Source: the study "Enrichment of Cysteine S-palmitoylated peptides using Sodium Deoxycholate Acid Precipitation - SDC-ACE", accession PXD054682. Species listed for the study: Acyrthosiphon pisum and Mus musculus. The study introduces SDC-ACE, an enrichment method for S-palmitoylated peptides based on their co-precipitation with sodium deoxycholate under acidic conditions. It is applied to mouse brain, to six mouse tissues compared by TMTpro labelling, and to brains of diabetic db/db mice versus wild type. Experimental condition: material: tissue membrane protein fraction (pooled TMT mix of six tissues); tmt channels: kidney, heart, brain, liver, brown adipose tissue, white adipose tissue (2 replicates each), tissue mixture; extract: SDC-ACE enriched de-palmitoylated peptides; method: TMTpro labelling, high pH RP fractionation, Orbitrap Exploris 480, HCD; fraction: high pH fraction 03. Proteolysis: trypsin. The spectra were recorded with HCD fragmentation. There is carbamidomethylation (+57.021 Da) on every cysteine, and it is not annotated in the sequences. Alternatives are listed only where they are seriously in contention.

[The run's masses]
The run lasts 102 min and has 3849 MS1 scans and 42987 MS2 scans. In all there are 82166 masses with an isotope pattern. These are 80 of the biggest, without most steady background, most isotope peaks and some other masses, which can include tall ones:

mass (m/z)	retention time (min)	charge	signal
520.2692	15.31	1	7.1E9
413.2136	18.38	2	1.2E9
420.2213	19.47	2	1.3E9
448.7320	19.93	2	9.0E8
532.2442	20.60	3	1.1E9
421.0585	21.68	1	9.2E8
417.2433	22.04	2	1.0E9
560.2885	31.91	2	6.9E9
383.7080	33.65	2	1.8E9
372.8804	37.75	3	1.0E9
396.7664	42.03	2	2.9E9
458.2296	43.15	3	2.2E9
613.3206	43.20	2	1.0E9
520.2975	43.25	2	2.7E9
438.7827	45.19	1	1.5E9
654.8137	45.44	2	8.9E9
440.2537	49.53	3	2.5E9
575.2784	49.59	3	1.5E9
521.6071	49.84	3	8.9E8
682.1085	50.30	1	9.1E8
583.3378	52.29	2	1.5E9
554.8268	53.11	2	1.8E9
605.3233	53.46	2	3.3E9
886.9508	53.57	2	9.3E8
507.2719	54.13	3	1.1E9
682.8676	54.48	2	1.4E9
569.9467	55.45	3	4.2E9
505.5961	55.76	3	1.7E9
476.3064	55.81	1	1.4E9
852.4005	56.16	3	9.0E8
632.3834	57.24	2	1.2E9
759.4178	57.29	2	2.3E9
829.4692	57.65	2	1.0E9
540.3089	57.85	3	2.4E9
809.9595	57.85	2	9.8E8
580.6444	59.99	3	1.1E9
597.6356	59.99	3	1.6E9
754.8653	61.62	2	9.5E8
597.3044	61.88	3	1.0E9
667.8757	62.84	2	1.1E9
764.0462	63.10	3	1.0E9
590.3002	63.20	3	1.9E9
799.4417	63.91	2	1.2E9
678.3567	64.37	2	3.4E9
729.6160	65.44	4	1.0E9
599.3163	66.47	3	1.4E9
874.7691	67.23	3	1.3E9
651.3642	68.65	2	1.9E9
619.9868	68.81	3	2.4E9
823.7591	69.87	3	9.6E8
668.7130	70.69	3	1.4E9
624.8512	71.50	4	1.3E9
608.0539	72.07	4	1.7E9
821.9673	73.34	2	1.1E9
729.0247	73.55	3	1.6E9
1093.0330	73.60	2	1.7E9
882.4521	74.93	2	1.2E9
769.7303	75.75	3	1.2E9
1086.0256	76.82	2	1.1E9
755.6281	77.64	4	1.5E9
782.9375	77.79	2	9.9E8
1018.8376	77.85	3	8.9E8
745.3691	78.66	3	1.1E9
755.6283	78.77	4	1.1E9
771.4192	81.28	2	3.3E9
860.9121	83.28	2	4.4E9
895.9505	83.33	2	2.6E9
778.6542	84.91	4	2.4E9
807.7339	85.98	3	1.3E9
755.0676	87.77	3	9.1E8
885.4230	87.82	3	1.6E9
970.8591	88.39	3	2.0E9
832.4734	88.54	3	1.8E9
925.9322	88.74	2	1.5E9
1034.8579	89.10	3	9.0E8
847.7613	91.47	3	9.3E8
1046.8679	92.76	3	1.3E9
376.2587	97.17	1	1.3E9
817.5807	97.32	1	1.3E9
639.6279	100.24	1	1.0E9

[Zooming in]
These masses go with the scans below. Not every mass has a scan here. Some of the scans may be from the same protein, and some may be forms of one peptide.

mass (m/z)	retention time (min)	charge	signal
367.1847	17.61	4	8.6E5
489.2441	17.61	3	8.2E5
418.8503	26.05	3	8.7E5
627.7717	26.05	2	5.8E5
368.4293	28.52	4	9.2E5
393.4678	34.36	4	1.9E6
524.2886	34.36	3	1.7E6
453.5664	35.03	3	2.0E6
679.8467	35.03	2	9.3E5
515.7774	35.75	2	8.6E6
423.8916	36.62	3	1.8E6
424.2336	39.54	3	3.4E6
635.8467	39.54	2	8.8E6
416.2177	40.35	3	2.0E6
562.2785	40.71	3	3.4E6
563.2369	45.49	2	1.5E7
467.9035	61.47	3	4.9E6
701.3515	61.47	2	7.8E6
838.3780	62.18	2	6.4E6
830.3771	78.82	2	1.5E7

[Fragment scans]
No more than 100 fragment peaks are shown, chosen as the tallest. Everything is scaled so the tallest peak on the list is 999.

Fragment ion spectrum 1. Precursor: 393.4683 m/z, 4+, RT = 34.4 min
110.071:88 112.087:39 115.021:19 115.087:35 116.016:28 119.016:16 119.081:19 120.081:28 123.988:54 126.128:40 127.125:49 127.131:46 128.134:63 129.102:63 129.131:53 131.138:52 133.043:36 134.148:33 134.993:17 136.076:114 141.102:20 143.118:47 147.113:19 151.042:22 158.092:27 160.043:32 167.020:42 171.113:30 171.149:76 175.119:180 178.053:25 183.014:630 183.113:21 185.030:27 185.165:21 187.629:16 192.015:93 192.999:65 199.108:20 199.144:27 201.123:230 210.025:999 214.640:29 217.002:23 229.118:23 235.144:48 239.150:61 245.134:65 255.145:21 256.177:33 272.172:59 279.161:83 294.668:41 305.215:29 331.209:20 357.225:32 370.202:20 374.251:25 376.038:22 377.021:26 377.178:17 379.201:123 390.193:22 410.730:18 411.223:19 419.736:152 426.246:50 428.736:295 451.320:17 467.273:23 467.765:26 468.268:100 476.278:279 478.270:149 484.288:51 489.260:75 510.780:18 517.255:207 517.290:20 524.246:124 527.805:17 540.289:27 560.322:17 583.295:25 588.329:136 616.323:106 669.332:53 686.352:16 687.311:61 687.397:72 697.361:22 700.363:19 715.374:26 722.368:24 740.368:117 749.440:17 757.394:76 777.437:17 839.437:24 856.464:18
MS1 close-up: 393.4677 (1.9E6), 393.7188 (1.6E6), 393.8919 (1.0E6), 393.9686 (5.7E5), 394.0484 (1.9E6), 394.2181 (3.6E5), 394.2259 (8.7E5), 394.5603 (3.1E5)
Leading candidate: VRTCVVVAEERPR
Estimated confidence: high, 99%
Competing matches: none
Marked peaks: y1 +R = 175.119; y2 +P = 272.172; y3++ +R = 214.640; y4++ +E = 279.161; y5 +E = 686.352; y6 +A = 757.394; y6++ = 379.201; y7 +V = 856.464; y7++ = 428.736; y8++ +V = 478.270; y9++ +V = 527.805; b2 +VR = 256.177; b3 +T = 357.225; b4 +C = 517.255; b5 +V = 616.323; y1-NH3 = 158.092; y2-NH3 = 255.145; y4-NH3 = 540.289; y5-NH3 = 669.332; y6-NH3 = 740.368; y7-NH3 = 839.437; b2-NH3 = 239.150; b2-NH3++ = 120.081; a4 = 489.260; a5 = 588.329; immonium R-NH3 = 112.087; immonium C(cam) = 133.043

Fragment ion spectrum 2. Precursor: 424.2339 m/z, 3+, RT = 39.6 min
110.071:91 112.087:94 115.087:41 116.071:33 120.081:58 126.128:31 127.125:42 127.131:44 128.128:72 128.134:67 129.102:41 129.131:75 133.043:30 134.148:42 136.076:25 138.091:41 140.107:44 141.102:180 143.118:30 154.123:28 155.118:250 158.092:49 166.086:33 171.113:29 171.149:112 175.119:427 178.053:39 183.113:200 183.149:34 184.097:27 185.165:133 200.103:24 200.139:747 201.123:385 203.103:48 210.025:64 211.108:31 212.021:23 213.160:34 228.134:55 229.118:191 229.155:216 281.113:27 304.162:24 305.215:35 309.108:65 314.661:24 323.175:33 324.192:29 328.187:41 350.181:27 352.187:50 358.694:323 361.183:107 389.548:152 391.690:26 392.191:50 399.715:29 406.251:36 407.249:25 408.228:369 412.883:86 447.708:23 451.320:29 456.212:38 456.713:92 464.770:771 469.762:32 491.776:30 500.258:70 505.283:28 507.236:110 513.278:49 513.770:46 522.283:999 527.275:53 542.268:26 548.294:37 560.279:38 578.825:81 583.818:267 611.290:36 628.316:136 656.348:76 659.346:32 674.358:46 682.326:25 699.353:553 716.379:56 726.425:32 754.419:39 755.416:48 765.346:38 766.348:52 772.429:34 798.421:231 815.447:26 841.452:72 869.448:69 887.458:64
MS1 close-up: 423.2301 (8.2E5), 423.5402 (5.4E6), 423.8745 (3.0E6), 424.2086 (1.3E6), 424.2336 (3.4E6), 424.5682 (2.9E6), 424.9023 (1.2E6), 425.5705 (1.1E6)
Leading candidate: NIDLVAQRGER
Estimated confidence: high, 99%
Competing matches: none
Marked peaks: y1 +R = 175.119; y2 +E = 304.162; y3 +G = 361.183; y5++ +QR = 323.175; y6 +A = 716.379; y6++ = 358.694; y7 +V = 815.447; y7++ = 408.228; y8++ +L = 464.770; y9++ +D = 522.283; y10++ +I = 578.825; b2 +NI = 228.134; y1-NH3 = 158.092; y4-NH3 = 500.258; y5-NH3 = 628.316; y5-NH3++ = 314.661; y6-NH3 = 699.353; y6-NH3++ = 350.181; y7-NH3 = 798.421; y7-NH3++ = 399.715; y9-H2O++ = 513.278; y9-NH3++ = 513.770; b2-NH3 = 211.108; a2 = 200.139; int VA-CO = 143.118; int VA = 171.113; int LV-CO = 185.165; int AQ = 200.103; int ID-CO = 201.123; int LV = 213.160; int ID = 229.118; int DLV = 328.187; immonium R-NH3 = 112.087

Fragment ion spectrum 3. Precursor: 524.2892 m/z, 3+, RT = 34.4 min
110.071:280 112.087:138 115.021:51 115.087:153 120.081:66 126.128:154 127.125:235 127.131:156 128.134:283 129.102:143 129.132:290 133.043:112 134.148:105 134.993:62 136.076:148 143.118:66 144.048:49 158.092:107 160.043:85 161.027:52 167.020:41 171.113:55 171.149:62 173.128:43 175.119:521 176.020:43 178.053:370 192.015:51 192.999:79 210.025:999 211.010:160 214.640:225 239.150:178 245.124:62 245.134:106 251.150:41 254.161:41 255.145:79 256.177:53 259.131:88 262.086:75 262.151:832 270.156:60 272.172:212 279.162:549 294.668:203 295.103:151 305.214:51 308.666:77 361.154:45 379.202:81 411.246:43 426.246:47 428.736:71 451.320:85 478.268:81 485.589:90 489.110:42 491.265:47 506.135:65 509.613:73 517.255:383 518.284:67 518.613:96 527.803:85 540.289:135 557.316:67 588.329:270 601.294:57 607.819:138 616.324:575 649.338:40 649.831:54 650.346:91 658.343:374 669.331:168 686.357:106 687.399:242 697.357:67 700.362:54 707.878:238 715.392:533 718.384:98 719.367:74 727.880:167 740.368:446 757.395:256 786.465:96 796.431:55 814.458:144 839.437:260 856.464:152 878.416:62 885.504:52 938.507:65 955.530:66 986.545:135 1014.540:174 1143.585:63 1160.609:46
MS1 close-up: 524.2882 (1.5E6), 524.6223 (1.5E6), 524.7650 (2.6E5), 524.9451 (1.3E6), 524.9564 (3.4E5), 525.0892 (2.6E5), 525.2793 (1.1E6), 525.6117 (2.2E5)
The same neutral mass as scan 1, at another charge and at about the same time. The peaks in common include that scan's y4++, y5, y6, y6++, y7, y7++, y8++ and y9++.
Leading candidate: VRTCVVVAEERPR
Estimated confidence: high, 99%
Competing matches: none
Marked peaks: y1 +R = 175.119; y2 +P = 272.172; y3++ +R = 214.640; y4 +E = 557.316; y4++ = 279.162; y5 +E = 686.357; y6 +A = 757.395; y6++ = 379.202; y7 +V = 856.464; y7++ = 428.736; y8 +V = 955.530; y8++ = 478.268; y9++ +V = 527.803; y10++ +C = 607.819; y11++ +T = 658.343; y12+++ +R = 491.265; b2 +VR = 256.177; b4 +TC = 517.255; b4++ = 259.131; b5 +V = 616.324; b5++ = 308.666; b6 +V = 715.392; b7 +V = 814.458; b8 +A = 885.504; b9 +E = 1014.540; b10 +E = 1143.585; b11++ +R = 650.346; y1-NH3 = 158.092; y2-H2O = 254.161; y2-NH3 = 255.145; y3-NH3 = 411.246; y4-NH3 = 540.289; y4-H2O++ = 270.156; y5-NH3 = 669.331; y6-NH3 = 740.368; y7-NH3 = 839.437; y8-NH3 = 938.507; y11-H2O++ = 649.338; y11-NH3++ = 649.831; y12-NH3++ = 727.880; b2-NH3 = 239.150; b2-NH3++ = 120.081; a5 = 588.329; a6 = 687.399; a7 = 786.465; a9 = 986.545; p-H2O+++ = 518.284; p-NH3+++ = 518.613; int VA-CO = 143.118; int VA = 171.113; int TC = 262.086; int TCV = 361.154; immonium R-NH3 = 112.087; immonium C(cam) = 133.043

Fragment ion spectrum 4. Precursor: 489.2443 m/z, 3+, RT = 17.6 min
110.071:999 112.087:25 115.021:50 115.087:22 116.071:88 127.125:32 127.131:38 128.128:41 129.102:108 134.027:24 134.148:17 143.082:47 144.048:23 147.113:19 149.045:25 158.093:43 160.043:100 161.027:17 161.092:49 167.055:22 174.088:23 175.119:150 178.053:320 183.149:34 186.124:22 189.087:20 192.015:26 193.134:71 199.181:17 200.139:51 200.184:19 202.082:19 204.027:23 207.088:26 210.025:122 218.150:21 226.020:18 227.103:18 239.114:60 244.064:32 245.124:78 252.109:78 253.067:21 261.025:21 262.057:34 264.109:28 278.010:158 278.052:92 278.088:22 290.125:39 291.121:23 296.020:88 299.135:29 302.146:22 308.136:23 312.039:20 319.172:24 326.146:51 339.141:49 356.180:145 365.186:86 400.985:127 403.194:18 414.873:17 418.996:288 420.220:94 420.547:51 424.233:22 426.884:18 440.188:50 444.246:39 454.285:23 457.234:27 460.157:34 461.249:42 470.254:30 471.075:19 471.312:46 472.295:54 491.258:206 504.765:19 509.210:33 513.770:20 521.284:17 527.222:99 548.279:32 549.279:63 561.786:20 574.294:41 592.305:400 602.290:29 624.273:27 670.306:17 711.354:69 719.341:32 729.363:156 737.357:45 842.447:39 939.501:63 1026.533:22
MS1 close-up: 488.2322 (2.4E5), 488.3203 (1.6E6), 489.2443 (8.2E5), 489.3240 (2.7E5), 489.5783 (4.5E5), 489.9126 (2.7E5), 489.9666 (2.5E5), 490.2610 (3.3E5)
Leading candidate: STHNSPIHTATGSR
Estimated confidence: high, 99%
Competing matches: none
Marked peaks: y1 +R = 175.119; y3 +GS = 319.172; y4 +T = 420.220; y5 +A = 491.258; y6 +T = 592.305; y7 +H = 729.363; y7++ = 365.186; y8 +I = 842.447; y9 +P = 939.501; y9++ = 470.254; y10 +S = 1026.533; y10++ = 513.770; b2 +ST = 189.087; b3 +H = 326.146; b4 +N = 440.188; b5 +S = 527.222; b6 +P = 624.273; b7 +I = 737.357; y1-NH3 = 158.093; y2-NH3 = 245.124; y3-NH3 = 302.146; y4-NH3 = 403.194; y6-H2O = 574.294; y7-H2O = 711.354; y7-H2O++ = 356.180; y9-H2O++ = 461.249; y10-H2O++ = 504.765; y11-H2O++ = 561.786; b3-H2O = 308.136; b5-H2O = 509.210; b7-H2O = 719.341; a2 = 161.092; int NS-CO = 174.088; int NS = 202.082; int TH = 239.114; int HN = 252.109; int NSP = 299.135; int HNS = 339.141; immonium H = 110.071; immonium R-NH3 = 112.087

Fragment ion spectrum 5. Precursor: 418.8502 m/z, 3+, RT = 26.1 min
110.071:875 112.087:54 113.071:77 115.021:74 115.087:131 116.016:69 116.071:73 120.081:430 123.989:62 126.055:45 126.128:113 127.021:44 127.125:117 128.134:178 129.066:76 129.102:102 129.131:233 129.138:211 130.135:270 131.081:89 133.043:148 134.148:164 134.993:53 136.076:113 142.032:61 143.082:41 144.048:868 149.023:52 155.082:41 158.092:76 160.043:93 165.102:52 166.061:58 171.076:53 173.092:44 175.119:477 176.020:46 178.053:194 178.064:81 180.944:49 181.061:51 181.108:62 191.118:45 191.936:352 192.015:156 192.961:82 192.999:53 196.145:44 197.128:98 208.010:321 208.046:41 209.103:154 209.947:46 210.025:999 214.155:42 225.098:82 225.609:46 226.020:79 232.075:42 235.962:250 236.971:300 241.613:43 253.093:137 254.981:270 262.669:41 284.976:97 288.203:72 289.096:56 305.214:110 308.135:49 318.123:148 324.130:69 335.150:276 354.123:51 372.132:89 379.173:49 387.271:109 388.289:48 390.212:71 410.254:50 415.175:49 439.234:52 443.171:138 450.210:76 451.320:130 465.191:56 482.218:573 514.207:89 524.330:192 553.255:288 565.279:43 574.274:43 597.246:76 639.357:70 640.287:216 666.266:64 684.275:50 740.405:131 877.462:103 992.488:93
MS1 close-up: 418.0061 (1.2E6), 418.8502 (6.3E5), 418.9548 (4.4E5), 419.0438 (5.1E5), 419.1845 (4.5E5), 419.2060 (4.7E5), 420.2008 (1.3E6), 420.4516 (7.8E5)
Leading candidate: M(ox)SHAATSAFCR
Estimated confidence: high, 99%
Competing matches: none
Marked peaks: y1 +R = 175.119; y2 +C = 335.150; y3 +F = 482.218; y3++ = 241.613; y4 +A = 553.255; y5 +S = 640.287; b3 +M(ox)SH = 372.132; b4 +A = 443.171; b5 +A = 514.207; y1-NH3 = 158.092; y2-NH3 = 318.123; y3-NH3 = 465.191; b2-CH4SO = 171.076; b3-CH4SO = 308.135; b3-H2O = 354.123; b4-CH4SO = 379.173; b5-CH4SO = 450.210; b6-H2O = 597.246; b7-H2O = 684.275; a4 = 415.175; immonium H = 110.071; immonium R-NH3 = 112.087; immonium F = 120.081; immonium C(cam) = 133.043
Likely also present: ACQIAHDHTDHVIR, 4+, precursor 418.96. Ions: b2 = 232.075; y2 = 288.203; y3 = 387.271; y4 = 524.330; y5 = 639.357; y6 = 740.405; y7 = 877.462; y8 = 992.488

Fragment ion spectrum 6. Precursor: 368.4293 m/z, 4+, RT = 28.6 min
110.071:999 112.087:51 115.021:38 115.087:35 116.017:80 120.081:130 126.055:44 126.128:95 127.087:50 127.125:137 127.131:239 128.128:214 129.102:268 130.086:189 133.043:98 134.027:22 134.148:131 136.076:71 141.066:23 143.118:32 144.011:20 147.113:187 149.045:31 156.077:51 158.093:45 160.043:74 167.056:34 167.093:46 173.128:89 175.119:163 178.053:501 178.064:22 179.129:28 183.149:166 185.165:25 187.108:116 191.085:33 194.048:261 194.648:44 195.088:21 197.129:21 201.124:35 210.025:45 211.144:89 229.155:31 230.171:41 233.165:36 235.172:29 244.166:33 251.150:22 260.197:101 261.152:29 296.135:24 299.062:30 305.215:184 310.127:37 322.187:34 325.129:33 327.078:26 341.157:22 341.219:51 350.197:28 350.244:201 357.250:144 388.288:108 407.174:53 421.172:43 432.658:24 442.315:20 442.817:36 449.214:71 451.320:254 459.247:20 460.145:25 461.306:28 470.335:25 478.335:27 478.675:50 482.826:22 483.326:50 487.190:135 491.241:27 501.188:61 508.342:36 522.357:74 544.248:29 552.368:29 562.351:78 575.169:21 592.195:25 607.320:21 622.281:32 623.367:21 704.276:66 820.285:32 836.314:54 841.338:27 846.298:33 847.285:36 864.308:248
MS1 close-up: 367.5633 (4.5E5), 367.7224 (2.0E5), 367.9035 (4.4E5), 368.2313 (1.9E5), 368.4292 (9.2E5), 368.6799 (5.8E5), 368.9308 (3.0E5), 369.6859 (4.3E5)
Leading candidate: CCRDGGTGHIPLK
Estimated confidence: high, 99%
Competing matches: none
Marked peaks: y1 +K = 147.113; y2 +L = 260.197; y3 +P = 357.250; y3++ = 179.129; y4 +I = 470.335; b4 = 592.195; b8 = 864.308; b8++ = 432.658; b9++ +H = 501.188; y1-H2O = 129.102; y1-NH3 = 130.086; b3-NH3 = 460.145; b4-NH3 = 575.169; b8-H2O = 846.298; b8-NH3 = 847.285; a1 = 133.043; a8 = 836.314; int TGH = 296.135; immonium H = 110.071; immonium R-NH3 = 112.087

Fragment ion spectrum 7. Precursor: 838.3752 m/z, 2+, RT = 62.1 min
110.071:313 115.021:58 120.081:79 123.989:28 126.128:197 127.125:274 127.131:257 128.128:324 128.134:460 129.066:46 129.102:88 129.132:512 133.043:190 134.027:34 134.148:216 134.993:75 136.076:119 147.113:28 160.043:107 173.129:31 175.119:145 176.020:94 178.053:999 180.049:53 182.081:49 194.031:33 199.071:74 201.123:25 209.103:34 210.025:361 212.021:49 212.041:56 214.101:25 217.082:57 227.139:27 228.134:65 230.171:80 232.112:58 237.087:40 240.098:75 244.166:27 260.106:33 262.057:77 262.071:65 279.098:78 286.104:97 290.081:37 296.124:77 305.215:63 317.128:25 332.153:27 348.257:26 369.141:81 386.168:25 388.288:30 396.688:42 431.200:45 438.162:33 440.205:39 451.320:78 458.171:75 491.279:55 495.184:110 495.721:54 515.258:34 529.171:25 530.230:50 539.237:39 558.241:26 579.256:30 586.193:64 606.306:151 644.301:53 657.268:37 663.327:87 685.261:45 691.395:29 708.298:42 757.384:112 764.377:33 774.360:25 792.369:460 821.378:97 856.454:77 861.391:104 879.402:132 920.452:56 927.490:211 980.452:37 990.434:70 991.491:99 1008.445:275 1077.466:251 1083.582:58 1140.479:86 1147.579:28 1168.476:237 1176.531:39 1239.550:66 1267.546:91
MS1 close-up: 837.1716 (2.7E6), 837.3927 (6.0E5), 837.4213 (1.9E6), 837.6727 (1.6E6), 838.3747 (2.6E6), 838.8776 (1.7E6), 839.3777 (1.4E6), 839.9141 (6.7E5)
Leading candidate: (pyro)-QQECGVAVLEQM(ox)ER
Estimated confidence: fairly high, 90%
Competing matches: none
Marked peaks: y1 +R = 175.119; y4 +QM(ox)E = 579.256; y5 +E = 708.298; y6 +L = 821.378; y7 +V = 920.452; y8 +A = 991.491; y10 +GV = 1147.579; b2 +(pyro)-QQ = 240.098; b3 +E = 369.141; b4 +C = 529.171; b5 +G = 586.193; b6 +V = 685.261; y4-CH4SO = 515.258; y5-CH4SO = 644.301; y6-CH4SO = 757.384; y7-CH4SO = 856.454; y8-CH4SO = 927.490; y10-CH4SO = 1083.582; a6 = 657.268; immonium C(cam) = 133.043

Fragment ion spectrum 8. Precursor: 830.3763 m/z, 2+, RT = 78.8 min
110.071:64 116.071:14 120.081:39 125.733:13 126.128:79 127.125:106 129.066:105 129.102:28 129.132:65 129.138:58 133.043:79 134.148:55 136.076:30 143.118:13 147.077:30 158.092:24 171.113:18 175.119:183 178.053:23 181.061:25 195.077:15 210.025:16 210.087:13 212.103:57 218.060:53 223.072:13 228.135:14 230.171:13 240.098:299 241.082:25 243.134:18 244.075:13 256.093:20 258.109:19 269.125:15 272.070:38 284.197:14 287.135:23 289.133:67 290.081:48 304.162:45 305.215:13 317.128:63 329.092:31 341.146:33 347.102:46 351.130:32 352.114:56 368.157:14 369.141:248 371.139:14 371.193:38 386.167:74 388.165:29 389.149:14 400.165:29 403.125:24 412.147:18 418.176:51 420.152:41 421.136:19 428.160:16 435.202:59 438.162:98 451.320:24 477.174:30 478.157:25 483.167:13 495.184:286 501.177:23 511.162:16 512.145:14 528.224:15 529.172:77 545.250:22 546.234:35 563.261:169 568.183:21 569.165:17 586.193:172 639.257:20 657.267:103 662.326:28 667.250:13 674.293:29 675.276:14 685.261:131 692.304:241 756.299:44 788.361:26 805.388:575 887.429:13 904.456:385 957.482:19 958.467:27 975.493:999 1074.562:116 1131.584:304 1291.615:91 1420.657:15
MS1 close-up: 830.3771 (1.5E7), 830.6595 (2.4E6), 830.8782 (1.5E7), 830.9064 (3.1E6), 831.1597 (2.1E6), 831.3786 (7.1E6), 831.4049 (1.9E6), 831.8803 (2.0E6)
Relative to scan 7, the neutral mass is about 16.00 Da lighter. Shared peaks include scan 7's b2, b3, b4, b5, b6 and y1. Moved by the same mass: that scan's y4 to 563.261, y5 to 692.304, y6 to 805.388, y7 to 904.456, y8 to 975.493.
Leading candidate: (pyro)-QQECGVAVLEQMER
Estimated confidence: high, 99%
Competing matches: none
Marked peaks: y1 +R = 175.119; y2 +E = 304.162; y3 +M = 435.202; y4 +Q = 563.261; y5 +E = 692.304; y6 +L = 805.388; y7 +V = 904.456; y8 +A = 975.493; y9 +V = 1074.562; y10 +G = 1131.584; y11 +C = 1291.615; y12 +E = 1420.657; b2 +(pyro)-QQ = 240.098; b3 +E = 369.141; b4 +C = 529.172; b5 +G = 586.193; b6 +V = 685.261; b7 +A = 756.299; y1-NH3 = 158.092; y2-NH3 = 287.135; y3-NH3 = 418.176; y4-H2O = 545.250; y4-NH3 = 546.234; y5-H2O = 674.293; y5-NH3 = 675.276; y6-NH3 = 788.361; y7-NH3 = 887.429; y8-H2O = 957.482; y8-NH3 = 958.467; b2-NH3 = 223.072; b3-H2O = 351.130; b3-NH3 = 352.114; b4-H2O = 511.162; b4-NH3 = 512.145; b5-H2O = 568.183; b5-NH3 = 569.165; b6-H2O = 667.250; a2 = 212.103; a3 = 341.146; a4 = 501.177; a6 = 657.267; int VA-CO = 143.118; int VA = 171.113; int CG = 218.060; int GVA = 228.135; int LE = 243.134; int QE = 258.109; int EC-H2O = 272.070; int AVL = 284.197; int EC = 290.081; int CGV = 317.128; int ECG-H2O = 329.092; int ECG = 347.102; int EQM-H2O = 371.139; int LEQ = 371.193; int CGVA = 388.165; int EQM = 389.149; immonium C(cam) = 133.043

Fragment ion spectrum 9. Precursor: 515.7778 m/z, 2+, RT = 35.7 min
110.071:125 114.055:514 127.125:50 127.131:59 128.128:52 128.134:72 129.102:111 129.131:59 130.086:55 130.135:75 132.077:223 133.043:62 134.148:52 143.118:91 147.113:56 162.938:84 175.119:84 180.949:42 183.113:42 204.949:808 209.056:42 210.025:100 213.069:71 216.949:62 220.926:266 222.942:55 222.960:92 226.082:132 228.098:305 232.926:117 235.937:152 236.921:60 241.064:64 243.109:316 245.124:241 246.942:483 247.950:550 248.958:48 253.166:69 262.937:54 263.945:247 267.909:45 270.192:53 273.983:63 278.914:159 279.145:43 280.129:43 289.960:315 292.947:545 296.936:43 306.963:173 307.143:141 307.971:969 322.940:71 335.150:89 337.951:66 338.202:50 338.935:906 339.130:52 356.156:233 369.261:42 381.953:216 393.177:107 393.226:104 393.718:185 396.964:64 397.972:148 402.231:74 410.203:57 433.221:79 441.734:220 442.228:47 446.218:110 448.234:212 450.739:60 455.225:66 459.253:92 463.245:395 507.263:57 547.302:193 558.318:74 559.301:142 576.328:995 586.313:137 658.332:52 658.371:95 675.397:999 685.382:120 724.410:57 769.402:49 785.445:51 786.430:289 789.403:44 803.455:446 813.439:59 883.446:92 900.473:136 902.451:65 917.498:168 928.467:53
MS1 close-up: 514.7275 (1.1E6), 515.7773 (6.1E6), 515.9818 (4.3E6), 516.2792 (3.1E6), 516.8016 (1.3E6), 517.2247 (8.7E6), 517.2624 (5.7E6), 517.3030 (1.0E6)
Leading candidate: (ac)-ANQVIRCK
Estimated confidence: high, 99%
Competing matches: none
Marked peaks: y1 +K = 147.113; y2 +C = 307.143; y3 +R = 463.245; y4 +I = 576.328; y5 +V = 675.397; y5++ = 338.202; y6 +Q = 803.455; y6++ = 402.231; y7 +N = 917.498; y7++ = 459.253; b1 +(ac)-A = 114.055; b2 +N = 228.098; b3 +Q = 356.156; b4 +V = 455.225; b6 +IR = 724.410; y1-H2O = 129.102; y1-NH3 = 130.086; y3-NH3 = 446.218; y4-H2O = 558.318; y4-NH3 = 559.301; y5-NH3 = 658.371; y6-NH3 = 786.430; y6-NH3++ = 393.718; y7-NH3 = 900.473; y7-NH3++ = 450.739; b3-NH3 = 339.130; p-NH3++ = 507.263; int VIR = 369.261; immonium C(cam) = 133.043

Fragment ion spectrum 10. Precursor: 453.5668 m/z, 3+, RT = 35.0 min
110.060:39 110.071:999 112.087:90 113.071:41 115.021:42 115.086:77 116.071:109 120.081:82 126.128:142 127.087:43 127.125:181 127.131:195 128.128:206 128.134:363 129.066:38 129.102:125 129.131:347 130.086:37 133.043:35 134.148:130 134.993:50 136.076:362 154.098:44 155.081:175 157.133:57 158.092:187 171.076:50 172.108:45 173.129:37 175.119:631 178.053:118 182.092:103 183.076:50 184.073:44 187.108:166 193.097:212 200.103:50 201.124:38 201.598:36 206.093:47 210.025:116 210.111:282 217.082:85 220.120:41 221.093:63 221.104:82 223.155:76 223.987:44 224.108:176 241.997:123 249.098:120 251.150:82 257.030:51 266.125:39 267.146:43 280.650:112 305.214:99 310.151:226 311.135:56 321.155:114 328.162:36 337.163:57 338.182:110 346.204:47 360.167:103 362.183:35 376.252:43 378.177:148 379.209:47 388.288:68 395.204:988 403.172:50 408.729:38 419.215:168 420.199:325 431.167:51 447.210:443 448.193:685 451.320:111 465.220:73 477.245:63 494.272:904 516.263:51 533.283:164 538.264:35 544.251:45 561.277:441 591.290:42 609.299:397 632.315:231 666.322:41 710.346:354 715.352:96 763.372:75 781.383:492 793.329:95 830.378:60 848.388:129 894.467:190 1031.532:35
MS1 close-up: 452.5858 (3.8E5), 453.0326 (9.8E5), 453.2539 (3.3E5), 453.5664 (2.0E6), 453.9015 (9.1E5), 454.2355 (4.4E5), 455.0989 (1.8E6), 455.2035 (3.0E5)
Leading candidate: QAQHLATDVGYR
Estimated confidence: high, 99%
Competing matches: none
Marked peaks: y1 +R = 175.119; y2 +Y = 338.182; y3 +G = 395.204; y4 +V = 494.272; y5 +D = 609.299; y6 +T = 710.346; y7 +A = 781.383; y8 +L = 894.467; y9 +H = 1031.532; y9++ = 516.263; b2 +QA = 200.103; b3 +Q = 328.162; b4 +H = 465.220; y1-NH3 = 158.092; y2-NH3 = 321.155; y3-NH3 = 378.177; y4-NH3 = 477.245; y5-H2O = 591.290; y7-H2O = 763.372; b2-H2O = 182.092; b2-NH3 = 183.076; b3-H2O = 310.151; b3-NH3 = 311.135; b4-H2O = 447.210; b4-NH3 = 448.193; b4-H2O++ = 224.108; b5-NH3 = 561.277; b5-H2O++ = 280.650; b6-NH3 = 632.315; b8-NH3 = 848.388; a2 = 172.108; int GY-CO = 193.097; int TD = 217.082; int GY = 221.093; int HL-CO = 223.155; int HL = 251.150; int QH = 266.125; int AQH = 337.163; int QHL = 379.209; immonium H = 110.071; immonium R-NH3 = 112.087; immonium Y = 136.076

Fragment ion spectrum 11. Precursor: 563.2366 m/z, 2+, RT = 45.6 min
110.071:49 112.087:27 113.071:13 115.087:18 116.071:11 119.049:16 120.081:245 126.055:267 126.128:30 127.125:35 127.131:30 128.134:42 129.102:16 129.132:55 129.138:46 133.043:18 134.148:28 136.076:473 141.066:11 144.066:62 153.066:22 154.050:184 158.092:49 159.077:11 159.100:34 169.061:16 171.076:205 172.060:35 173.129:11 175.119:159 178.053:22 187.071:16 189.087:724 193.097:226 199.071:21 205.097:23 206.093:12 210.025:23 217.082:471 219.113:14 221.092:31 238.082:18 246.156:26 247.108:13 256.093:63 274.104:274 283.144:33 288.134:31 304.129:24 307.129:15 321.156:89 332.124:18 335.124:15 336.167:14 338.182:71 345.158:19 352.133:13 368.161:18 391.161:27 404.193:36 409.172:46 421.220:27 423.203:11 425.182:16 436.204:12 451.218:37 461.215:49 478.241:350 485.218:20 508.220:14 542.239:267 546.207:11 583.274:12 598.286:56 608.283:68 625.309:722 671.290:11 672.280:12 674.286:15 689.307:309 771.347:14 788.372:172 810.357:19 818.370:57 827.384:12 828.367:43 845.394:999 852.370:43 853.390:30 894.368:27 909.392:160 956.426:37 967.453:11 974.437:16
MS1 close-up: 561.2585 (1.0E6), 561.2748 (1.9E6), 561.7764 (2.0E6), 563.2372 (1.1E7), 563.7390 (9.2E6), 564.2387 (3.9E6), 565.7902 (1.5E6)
Leading candidate: SEGYFGM(ox)YR
Estimated confidence: high, 99%
Competing matches: none
Marked peaks: y1 +R = 175.119; y2 +Y = 338.182; y3 +M(ox) = 485.218; y4 +G = 542.239; y5 +F = 689.307; y5++ = 345.158; y6 +Y = 852.370; y7 +G = 909.392; b2 +SE = 217.082; b3 +G = 274.104; y1-NH3 = 158.092; y2-NH3 = 321.156; y3-CH4SO = 421.220; y4-CH4SO = 478.241; y5-CH4SO = 625.309; y5-NH3 = 672.280; y6-CH4SO = 788.372; y7-CH4SO = 845.394; y8-CH4SO = 974.437; b2-H2O = 199.071; b3-H2O = 256.093; a2 = 189.087; int EG-CO = 159.077; int EG-H2O = 169.061; int EG = 187.071; int GY-CO = 193.097; int FG = 205.097; int GY = 221.092; int FGM(ox) = 352.133; int GYF = 368.161; int GYFG = 425.182; immonium R-NH3 = 112.087; immonium F = 120.081; immonium Y = 136.076

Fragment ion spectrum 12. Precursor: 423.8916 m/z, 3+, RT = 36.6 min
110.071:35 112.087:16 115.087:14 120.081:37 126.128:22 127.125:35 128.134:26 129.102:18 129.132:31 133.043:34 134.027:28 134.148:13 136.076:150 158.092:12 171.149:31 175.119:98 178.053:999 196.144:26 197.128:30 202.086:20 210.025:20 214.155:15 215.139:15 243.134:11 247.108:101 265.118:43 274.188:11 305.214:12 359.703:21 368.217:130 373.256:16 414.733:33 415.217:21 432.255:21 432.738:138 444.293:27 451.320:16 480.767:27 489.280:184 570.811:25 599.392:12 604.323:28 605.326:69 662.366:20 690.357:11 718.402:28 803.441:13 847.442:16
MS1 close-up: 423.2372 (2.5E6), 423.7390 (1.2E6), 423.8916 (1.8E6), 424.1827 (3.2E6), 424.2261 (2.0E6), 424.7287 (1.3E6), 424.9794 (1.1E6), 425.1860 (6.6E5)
Leading candidate: EYLEFRKER
Estimated confidence: high, 99%
Competing matches: none
Marked peaks: y1 +R = 175.119; y3 +KE = 432.255; y5++ +FR = 368.217; y6++ +E = 432.738; y7++ +L = 489.280; y8++ +Y = 570.811; y1-NH3 = 158.092; y5-NH3 = 718.402; y5-NH3++ = 359.703; y6-NH3 = 847.442; y7-NH3++ = 480.767; a2 = 265.118; immonium R-NH3 = 112.087; immonium F = 120.081; immonium Y = 136.076

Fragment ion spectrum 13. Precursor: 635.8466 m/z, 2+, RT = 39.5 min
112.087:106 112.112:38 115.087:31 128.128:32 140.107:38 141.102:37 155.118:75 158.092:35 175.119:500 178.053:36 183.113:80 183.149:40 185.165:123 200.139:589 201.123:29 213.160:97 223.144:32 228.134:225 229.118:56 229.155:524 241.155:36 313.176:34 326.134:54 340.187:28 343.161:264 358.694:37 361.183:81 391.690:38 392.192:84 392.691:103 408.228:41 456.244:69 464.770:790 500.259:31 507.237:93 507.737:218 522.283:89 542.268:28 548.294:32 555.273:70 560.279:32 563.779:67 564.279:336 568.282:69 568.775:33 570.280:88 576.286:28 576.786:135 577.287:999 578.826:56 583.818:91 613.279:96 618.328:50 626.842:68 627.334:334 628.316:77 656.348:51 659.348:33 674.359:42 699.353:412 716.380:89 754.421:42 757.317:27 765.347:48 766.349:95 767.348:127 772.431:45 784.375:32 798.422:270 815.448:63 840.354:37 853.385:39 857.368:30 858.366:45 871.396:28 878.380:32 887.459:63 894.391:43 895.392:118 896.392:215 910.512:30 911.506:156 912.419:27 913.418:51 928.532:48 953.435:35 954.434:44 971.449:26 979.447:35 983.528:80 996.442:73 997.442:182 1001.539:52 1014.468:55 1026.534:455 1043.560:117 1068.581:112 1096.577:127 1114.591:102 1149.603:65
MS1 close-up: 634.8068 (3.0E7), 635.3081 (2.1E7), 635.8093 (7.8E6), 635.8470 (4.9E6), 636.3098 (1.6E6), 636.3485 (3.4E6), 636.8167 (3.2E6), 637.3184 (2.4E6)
The same neutral mass as scan 2, in a different charge state and at about the same time. The peaks in common include scan 2's y3, y6, y6++, y7, y7++, y8++, y9++ and y10++.
Leading candidate: NIDLVAQRGER
Estimated confidence: high, 99%
Competing matches: none
Marked peaks: y1 +R = 175.119; y3 +GE = 361.183; y6 +AQR = 716.380; y6++ = 358.694; y7 +V = 815.448; y7++ = 408.228; y8 +L = 928.532; y8++ = 464.770; y9 +D = 1043.560; y9++ = 522.283; y10++ +I = 578.826; b2 +NI = 228.134; b3 +D = 343.161; b4 +L = 456.244; b8 = 910.512; b10 +GE = 1096.577; y1-NH3 = 158.092; y4-NH3 = 500.259; y5-NH3 = 628.316; y6-NH3 = 699.353; y7-NH3 = 798.422; y8-NH3 = 911.506; y9-NH3 = 1026.534; b3-NH3 = 326.134; a2 = 200.139; a10 = 1068.581; p-H2O++ = 626.842; p-NH3++ = 627.334; int LV-CO = 185.165; int ID-CO = 201.123; int LV = 213.160; int ID = 229.118; immonium R-NH3 = 112.087

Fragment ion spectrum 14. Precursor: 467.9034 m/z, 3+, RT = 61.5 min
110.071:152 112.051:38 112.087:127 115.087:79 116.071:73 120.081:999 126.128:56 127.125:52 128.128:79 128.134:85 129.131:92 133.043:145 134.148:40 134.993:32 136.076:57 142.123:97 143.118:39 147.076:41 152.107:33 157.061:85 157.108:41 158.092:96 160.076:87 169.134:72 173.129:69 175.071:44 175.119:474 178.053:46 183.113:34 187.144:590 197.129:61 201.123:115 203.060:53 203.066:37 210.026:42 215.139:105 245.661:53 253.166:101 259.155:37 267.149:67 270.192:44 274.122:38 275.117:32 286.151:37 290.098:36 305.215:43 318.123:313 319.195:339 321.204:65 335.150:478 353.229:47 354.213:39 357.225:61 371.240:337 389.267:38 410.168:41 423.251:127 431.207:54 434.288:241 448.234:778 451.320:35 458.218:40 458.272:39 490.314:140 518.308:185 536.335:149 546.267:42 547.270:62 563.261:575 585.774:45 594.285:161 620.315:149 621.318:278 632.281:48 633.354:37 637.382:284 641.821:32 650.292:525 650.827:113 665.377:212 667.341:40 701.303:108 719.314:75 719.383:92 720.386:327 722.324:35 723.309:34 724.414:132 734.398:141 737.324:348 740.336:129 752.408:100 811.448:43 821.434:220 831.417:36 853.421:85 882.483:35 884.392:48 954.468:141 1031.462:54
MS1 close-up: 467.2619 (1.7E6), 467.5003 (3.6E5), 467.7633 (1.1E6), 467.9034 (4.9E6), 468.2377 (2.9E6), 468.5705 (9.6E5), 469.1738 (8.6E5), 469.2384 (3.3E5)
Leading candidate: TLRFFSSDICR
Estimated confidence: high, 99%
Competing matches: none
Marked peaks: y1 +R = 175.119; y2 +C = 335.150; y3 +I = 448.234; y4 +D = 563.261; y5 +S = 650.292; y6 +S = 737.324; y7 +F = 884.392; y8 +F = 1031.462; y9++ +R = 594.285; y10++ +L = 650.827; b2 +TL = 215.139; b3 +R = 371.240; b4 +F = 518.308; b5 +F = 665.377; b6 +S = 752.408; b8 +SD = 954.468; y1-H2O = 157.108; y1-NH3 = 158.092; y2-NH3 = 318.123; y3-NH3 = 431.207; y5-H2O = 632.281; y6-H2O = 719.314; y9-NH3++ = 585.774; y10-H2O++ = 641.821; b2-H2O = 197.129; b3-H2O = 353.229; b3-NH3 = 354.213; b6-H2O = 734.398; b7-H2O = 821.434; a2 = 187.144; a4 = 490.314; a5 = 637.382; a6 = 724.414; int SS-CO = 147.076; int SS-H2O = 157.061; int SS = 175.071; int SD = 203.066; int LR = 270.192; int IC = 274.122; int SSD = 290.098; immonium R-NH3 = 112.087; immonium F = 120.081; immonium C(cam) = 133.043

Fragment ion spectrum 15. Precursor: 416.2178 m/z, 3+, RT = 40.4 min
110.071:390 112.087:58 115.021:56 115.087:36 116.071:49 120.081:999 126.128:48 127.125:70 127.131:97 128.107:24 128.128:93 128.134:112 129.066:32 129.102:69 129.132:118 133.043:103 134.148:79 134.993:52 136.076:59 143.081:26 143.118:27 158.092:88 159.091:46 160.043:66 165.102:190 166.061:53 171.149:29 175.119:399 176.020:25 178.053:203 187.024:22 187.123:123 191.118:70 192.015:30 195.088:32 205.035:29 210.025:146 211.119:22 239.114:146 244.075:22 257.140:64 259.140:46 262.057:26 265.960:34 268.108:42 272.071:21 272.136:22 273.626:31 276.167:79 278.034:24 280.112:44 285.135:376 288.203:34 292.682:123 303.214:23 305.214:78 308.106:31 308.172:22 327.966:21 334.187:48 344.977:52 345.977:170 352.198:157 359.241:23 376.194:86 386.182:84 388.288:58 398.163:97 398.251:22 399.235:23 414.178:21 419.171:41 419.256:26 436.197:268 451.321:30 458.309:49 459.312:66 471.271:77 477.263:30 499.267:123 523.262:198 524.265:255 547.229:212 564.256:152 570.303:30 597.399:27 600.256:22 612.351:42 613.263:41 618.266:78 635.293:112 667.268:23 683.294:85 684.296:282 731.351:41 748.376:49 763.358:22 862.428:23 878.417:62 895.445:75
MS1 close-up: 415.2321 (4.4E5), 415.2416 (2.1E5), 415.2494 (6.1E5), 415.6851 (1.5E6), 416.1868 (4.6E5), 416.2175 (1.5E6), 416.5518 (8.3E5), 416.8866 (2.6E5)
Leading candidate: LTHFLAQCTR
Estimated confidence: high, 99%
Competing matches: none
Marked peaks: y1 +R = 175.119; y2 +T = 276.167; y3 +C = 436.197; y4 +Q = 564.256; y5 +A = 635.293; y6 +L = 748.376; y7 +F = 895.445; b3 +LTH = 352.198; b4 +F = 499.267; b5 +L = 612.351; y1-NH3 = 158.092; y2-NH3 = 259.140; y3-NH3 = 419.171; y4-NH3 = 547.229; y4-H2O++ = 273.626; y5-NH3 = 618.266; y6-NH3 = 731.351; y7-NH3 = 878.417; b3-H2O = 334.187; a4 = 471.271; int THF = 386.182; immonium H = 110.071; immonium R-NH3 = 112.087; immonium F = 120.081; immonium C(cam) = 133.043

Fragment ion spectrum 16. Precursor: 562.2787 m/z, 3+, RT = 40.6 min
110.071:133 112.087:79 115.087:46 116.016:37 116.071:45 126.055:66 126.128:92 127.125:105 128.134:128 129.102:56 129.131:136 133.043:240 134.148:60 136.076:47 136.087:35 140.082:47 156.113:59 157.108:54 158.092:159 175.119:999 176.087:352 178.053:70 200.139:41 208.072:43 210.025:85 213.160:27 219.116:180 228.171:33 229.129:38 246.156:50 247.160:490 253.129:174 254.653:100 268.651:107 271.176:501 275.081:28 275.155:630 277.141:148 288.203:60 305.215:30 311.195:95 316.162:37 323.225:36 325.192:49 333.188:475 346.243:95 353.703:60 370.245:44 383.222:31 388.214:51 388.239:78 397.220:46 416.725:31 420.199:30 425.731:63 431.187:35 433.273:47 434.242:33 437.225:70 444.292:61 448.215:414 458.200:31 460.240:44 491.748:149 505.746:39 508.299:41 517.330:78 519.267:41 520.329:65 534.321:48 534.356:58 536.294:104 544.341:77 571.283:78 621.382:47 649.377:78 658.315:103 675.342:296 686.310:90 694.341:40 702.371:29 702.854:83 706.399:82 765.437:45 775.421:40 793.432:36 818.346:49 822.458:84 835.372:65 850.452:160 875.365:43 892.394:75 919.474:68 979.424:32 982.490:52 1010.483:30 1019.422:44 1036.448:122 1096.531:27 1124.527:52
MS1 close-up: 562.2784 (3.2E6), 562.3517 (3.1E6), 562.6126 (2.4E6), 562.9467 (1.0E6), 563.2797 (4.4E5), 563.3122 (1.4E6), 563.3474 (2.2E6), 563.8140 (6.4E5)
Leading candidate: unknown

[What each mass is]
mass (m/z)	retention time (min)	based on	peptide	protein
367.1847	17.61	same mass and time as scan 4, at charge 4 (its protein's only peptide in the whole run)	STHNSPIHTATGSR	C2cd5 (or a close relative) (rests on one peptide)
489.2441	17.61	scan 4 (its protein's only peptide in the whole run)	STHNSPIHTATGSR	C2cd5 (or a close relative) (rests on one peptide)
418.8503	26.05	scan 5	M(ox)SHAATSAFCR	Dip2c
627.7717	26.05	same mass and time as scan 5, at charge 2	M(ox)SHAATSAFCR	Dip2c
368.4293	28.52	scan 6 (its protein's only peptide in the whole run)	CCRDGGTGHIPLK	Spryd7 (rests on one peptide)
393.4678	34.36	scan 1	VRTCVVVAEERPR	Dip2c
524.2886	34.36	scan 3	VRTCVVVAEERPR	Dip2c
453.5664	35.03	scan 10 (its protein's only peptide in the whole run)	QAQHLATDVGYR	Nrap (rests on one peptide)
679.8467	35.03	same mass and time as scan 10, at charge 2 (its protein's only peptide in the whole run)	QAQHLATDVGYR	Nrap (rests on one peptide)
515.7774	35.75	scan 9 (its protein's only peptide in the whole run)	(ac)-ANQVIRCK	Adh5 (rests on one peptide)
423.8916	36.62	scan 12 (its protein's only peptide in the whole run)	EYLEFRKER	Nipsnap1 (rests on one peptide)
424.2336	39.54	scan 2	NIDLVAQRGER	Vamp7
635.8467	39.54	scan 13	NIDLVAQRGER	Vamp7
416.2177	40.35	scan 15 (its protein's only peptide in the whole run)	LTHFLAQCTR	Fhod1 (rests on one peptide)
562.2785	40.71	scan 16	no label	-
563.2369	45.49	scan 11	SEGYFGM(ox)YR	Slc25a22
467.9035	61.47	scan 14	TLRFFSSDICR	Cd36
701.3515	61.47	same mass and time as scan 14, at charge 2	TLRFFSSDICR	Cd36
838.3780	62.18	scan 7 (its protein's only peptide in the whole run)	(pyro)-QQECGVAVLEQM(ox)ER	Ecsit (rests on one peptide)
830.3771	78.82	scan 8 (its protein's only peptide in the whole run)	(pyro)-QQECGVAVLEQMER	Ecsit (rests on one peptide)

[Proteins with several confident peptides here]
- Scans 1, 3 and 5: 2 peptides of Disco interacting protein 2 homolog C (Dip2c, E9PWR4). These scans cover residues 1153-1163 and 1261-1273 of its 1557 residues.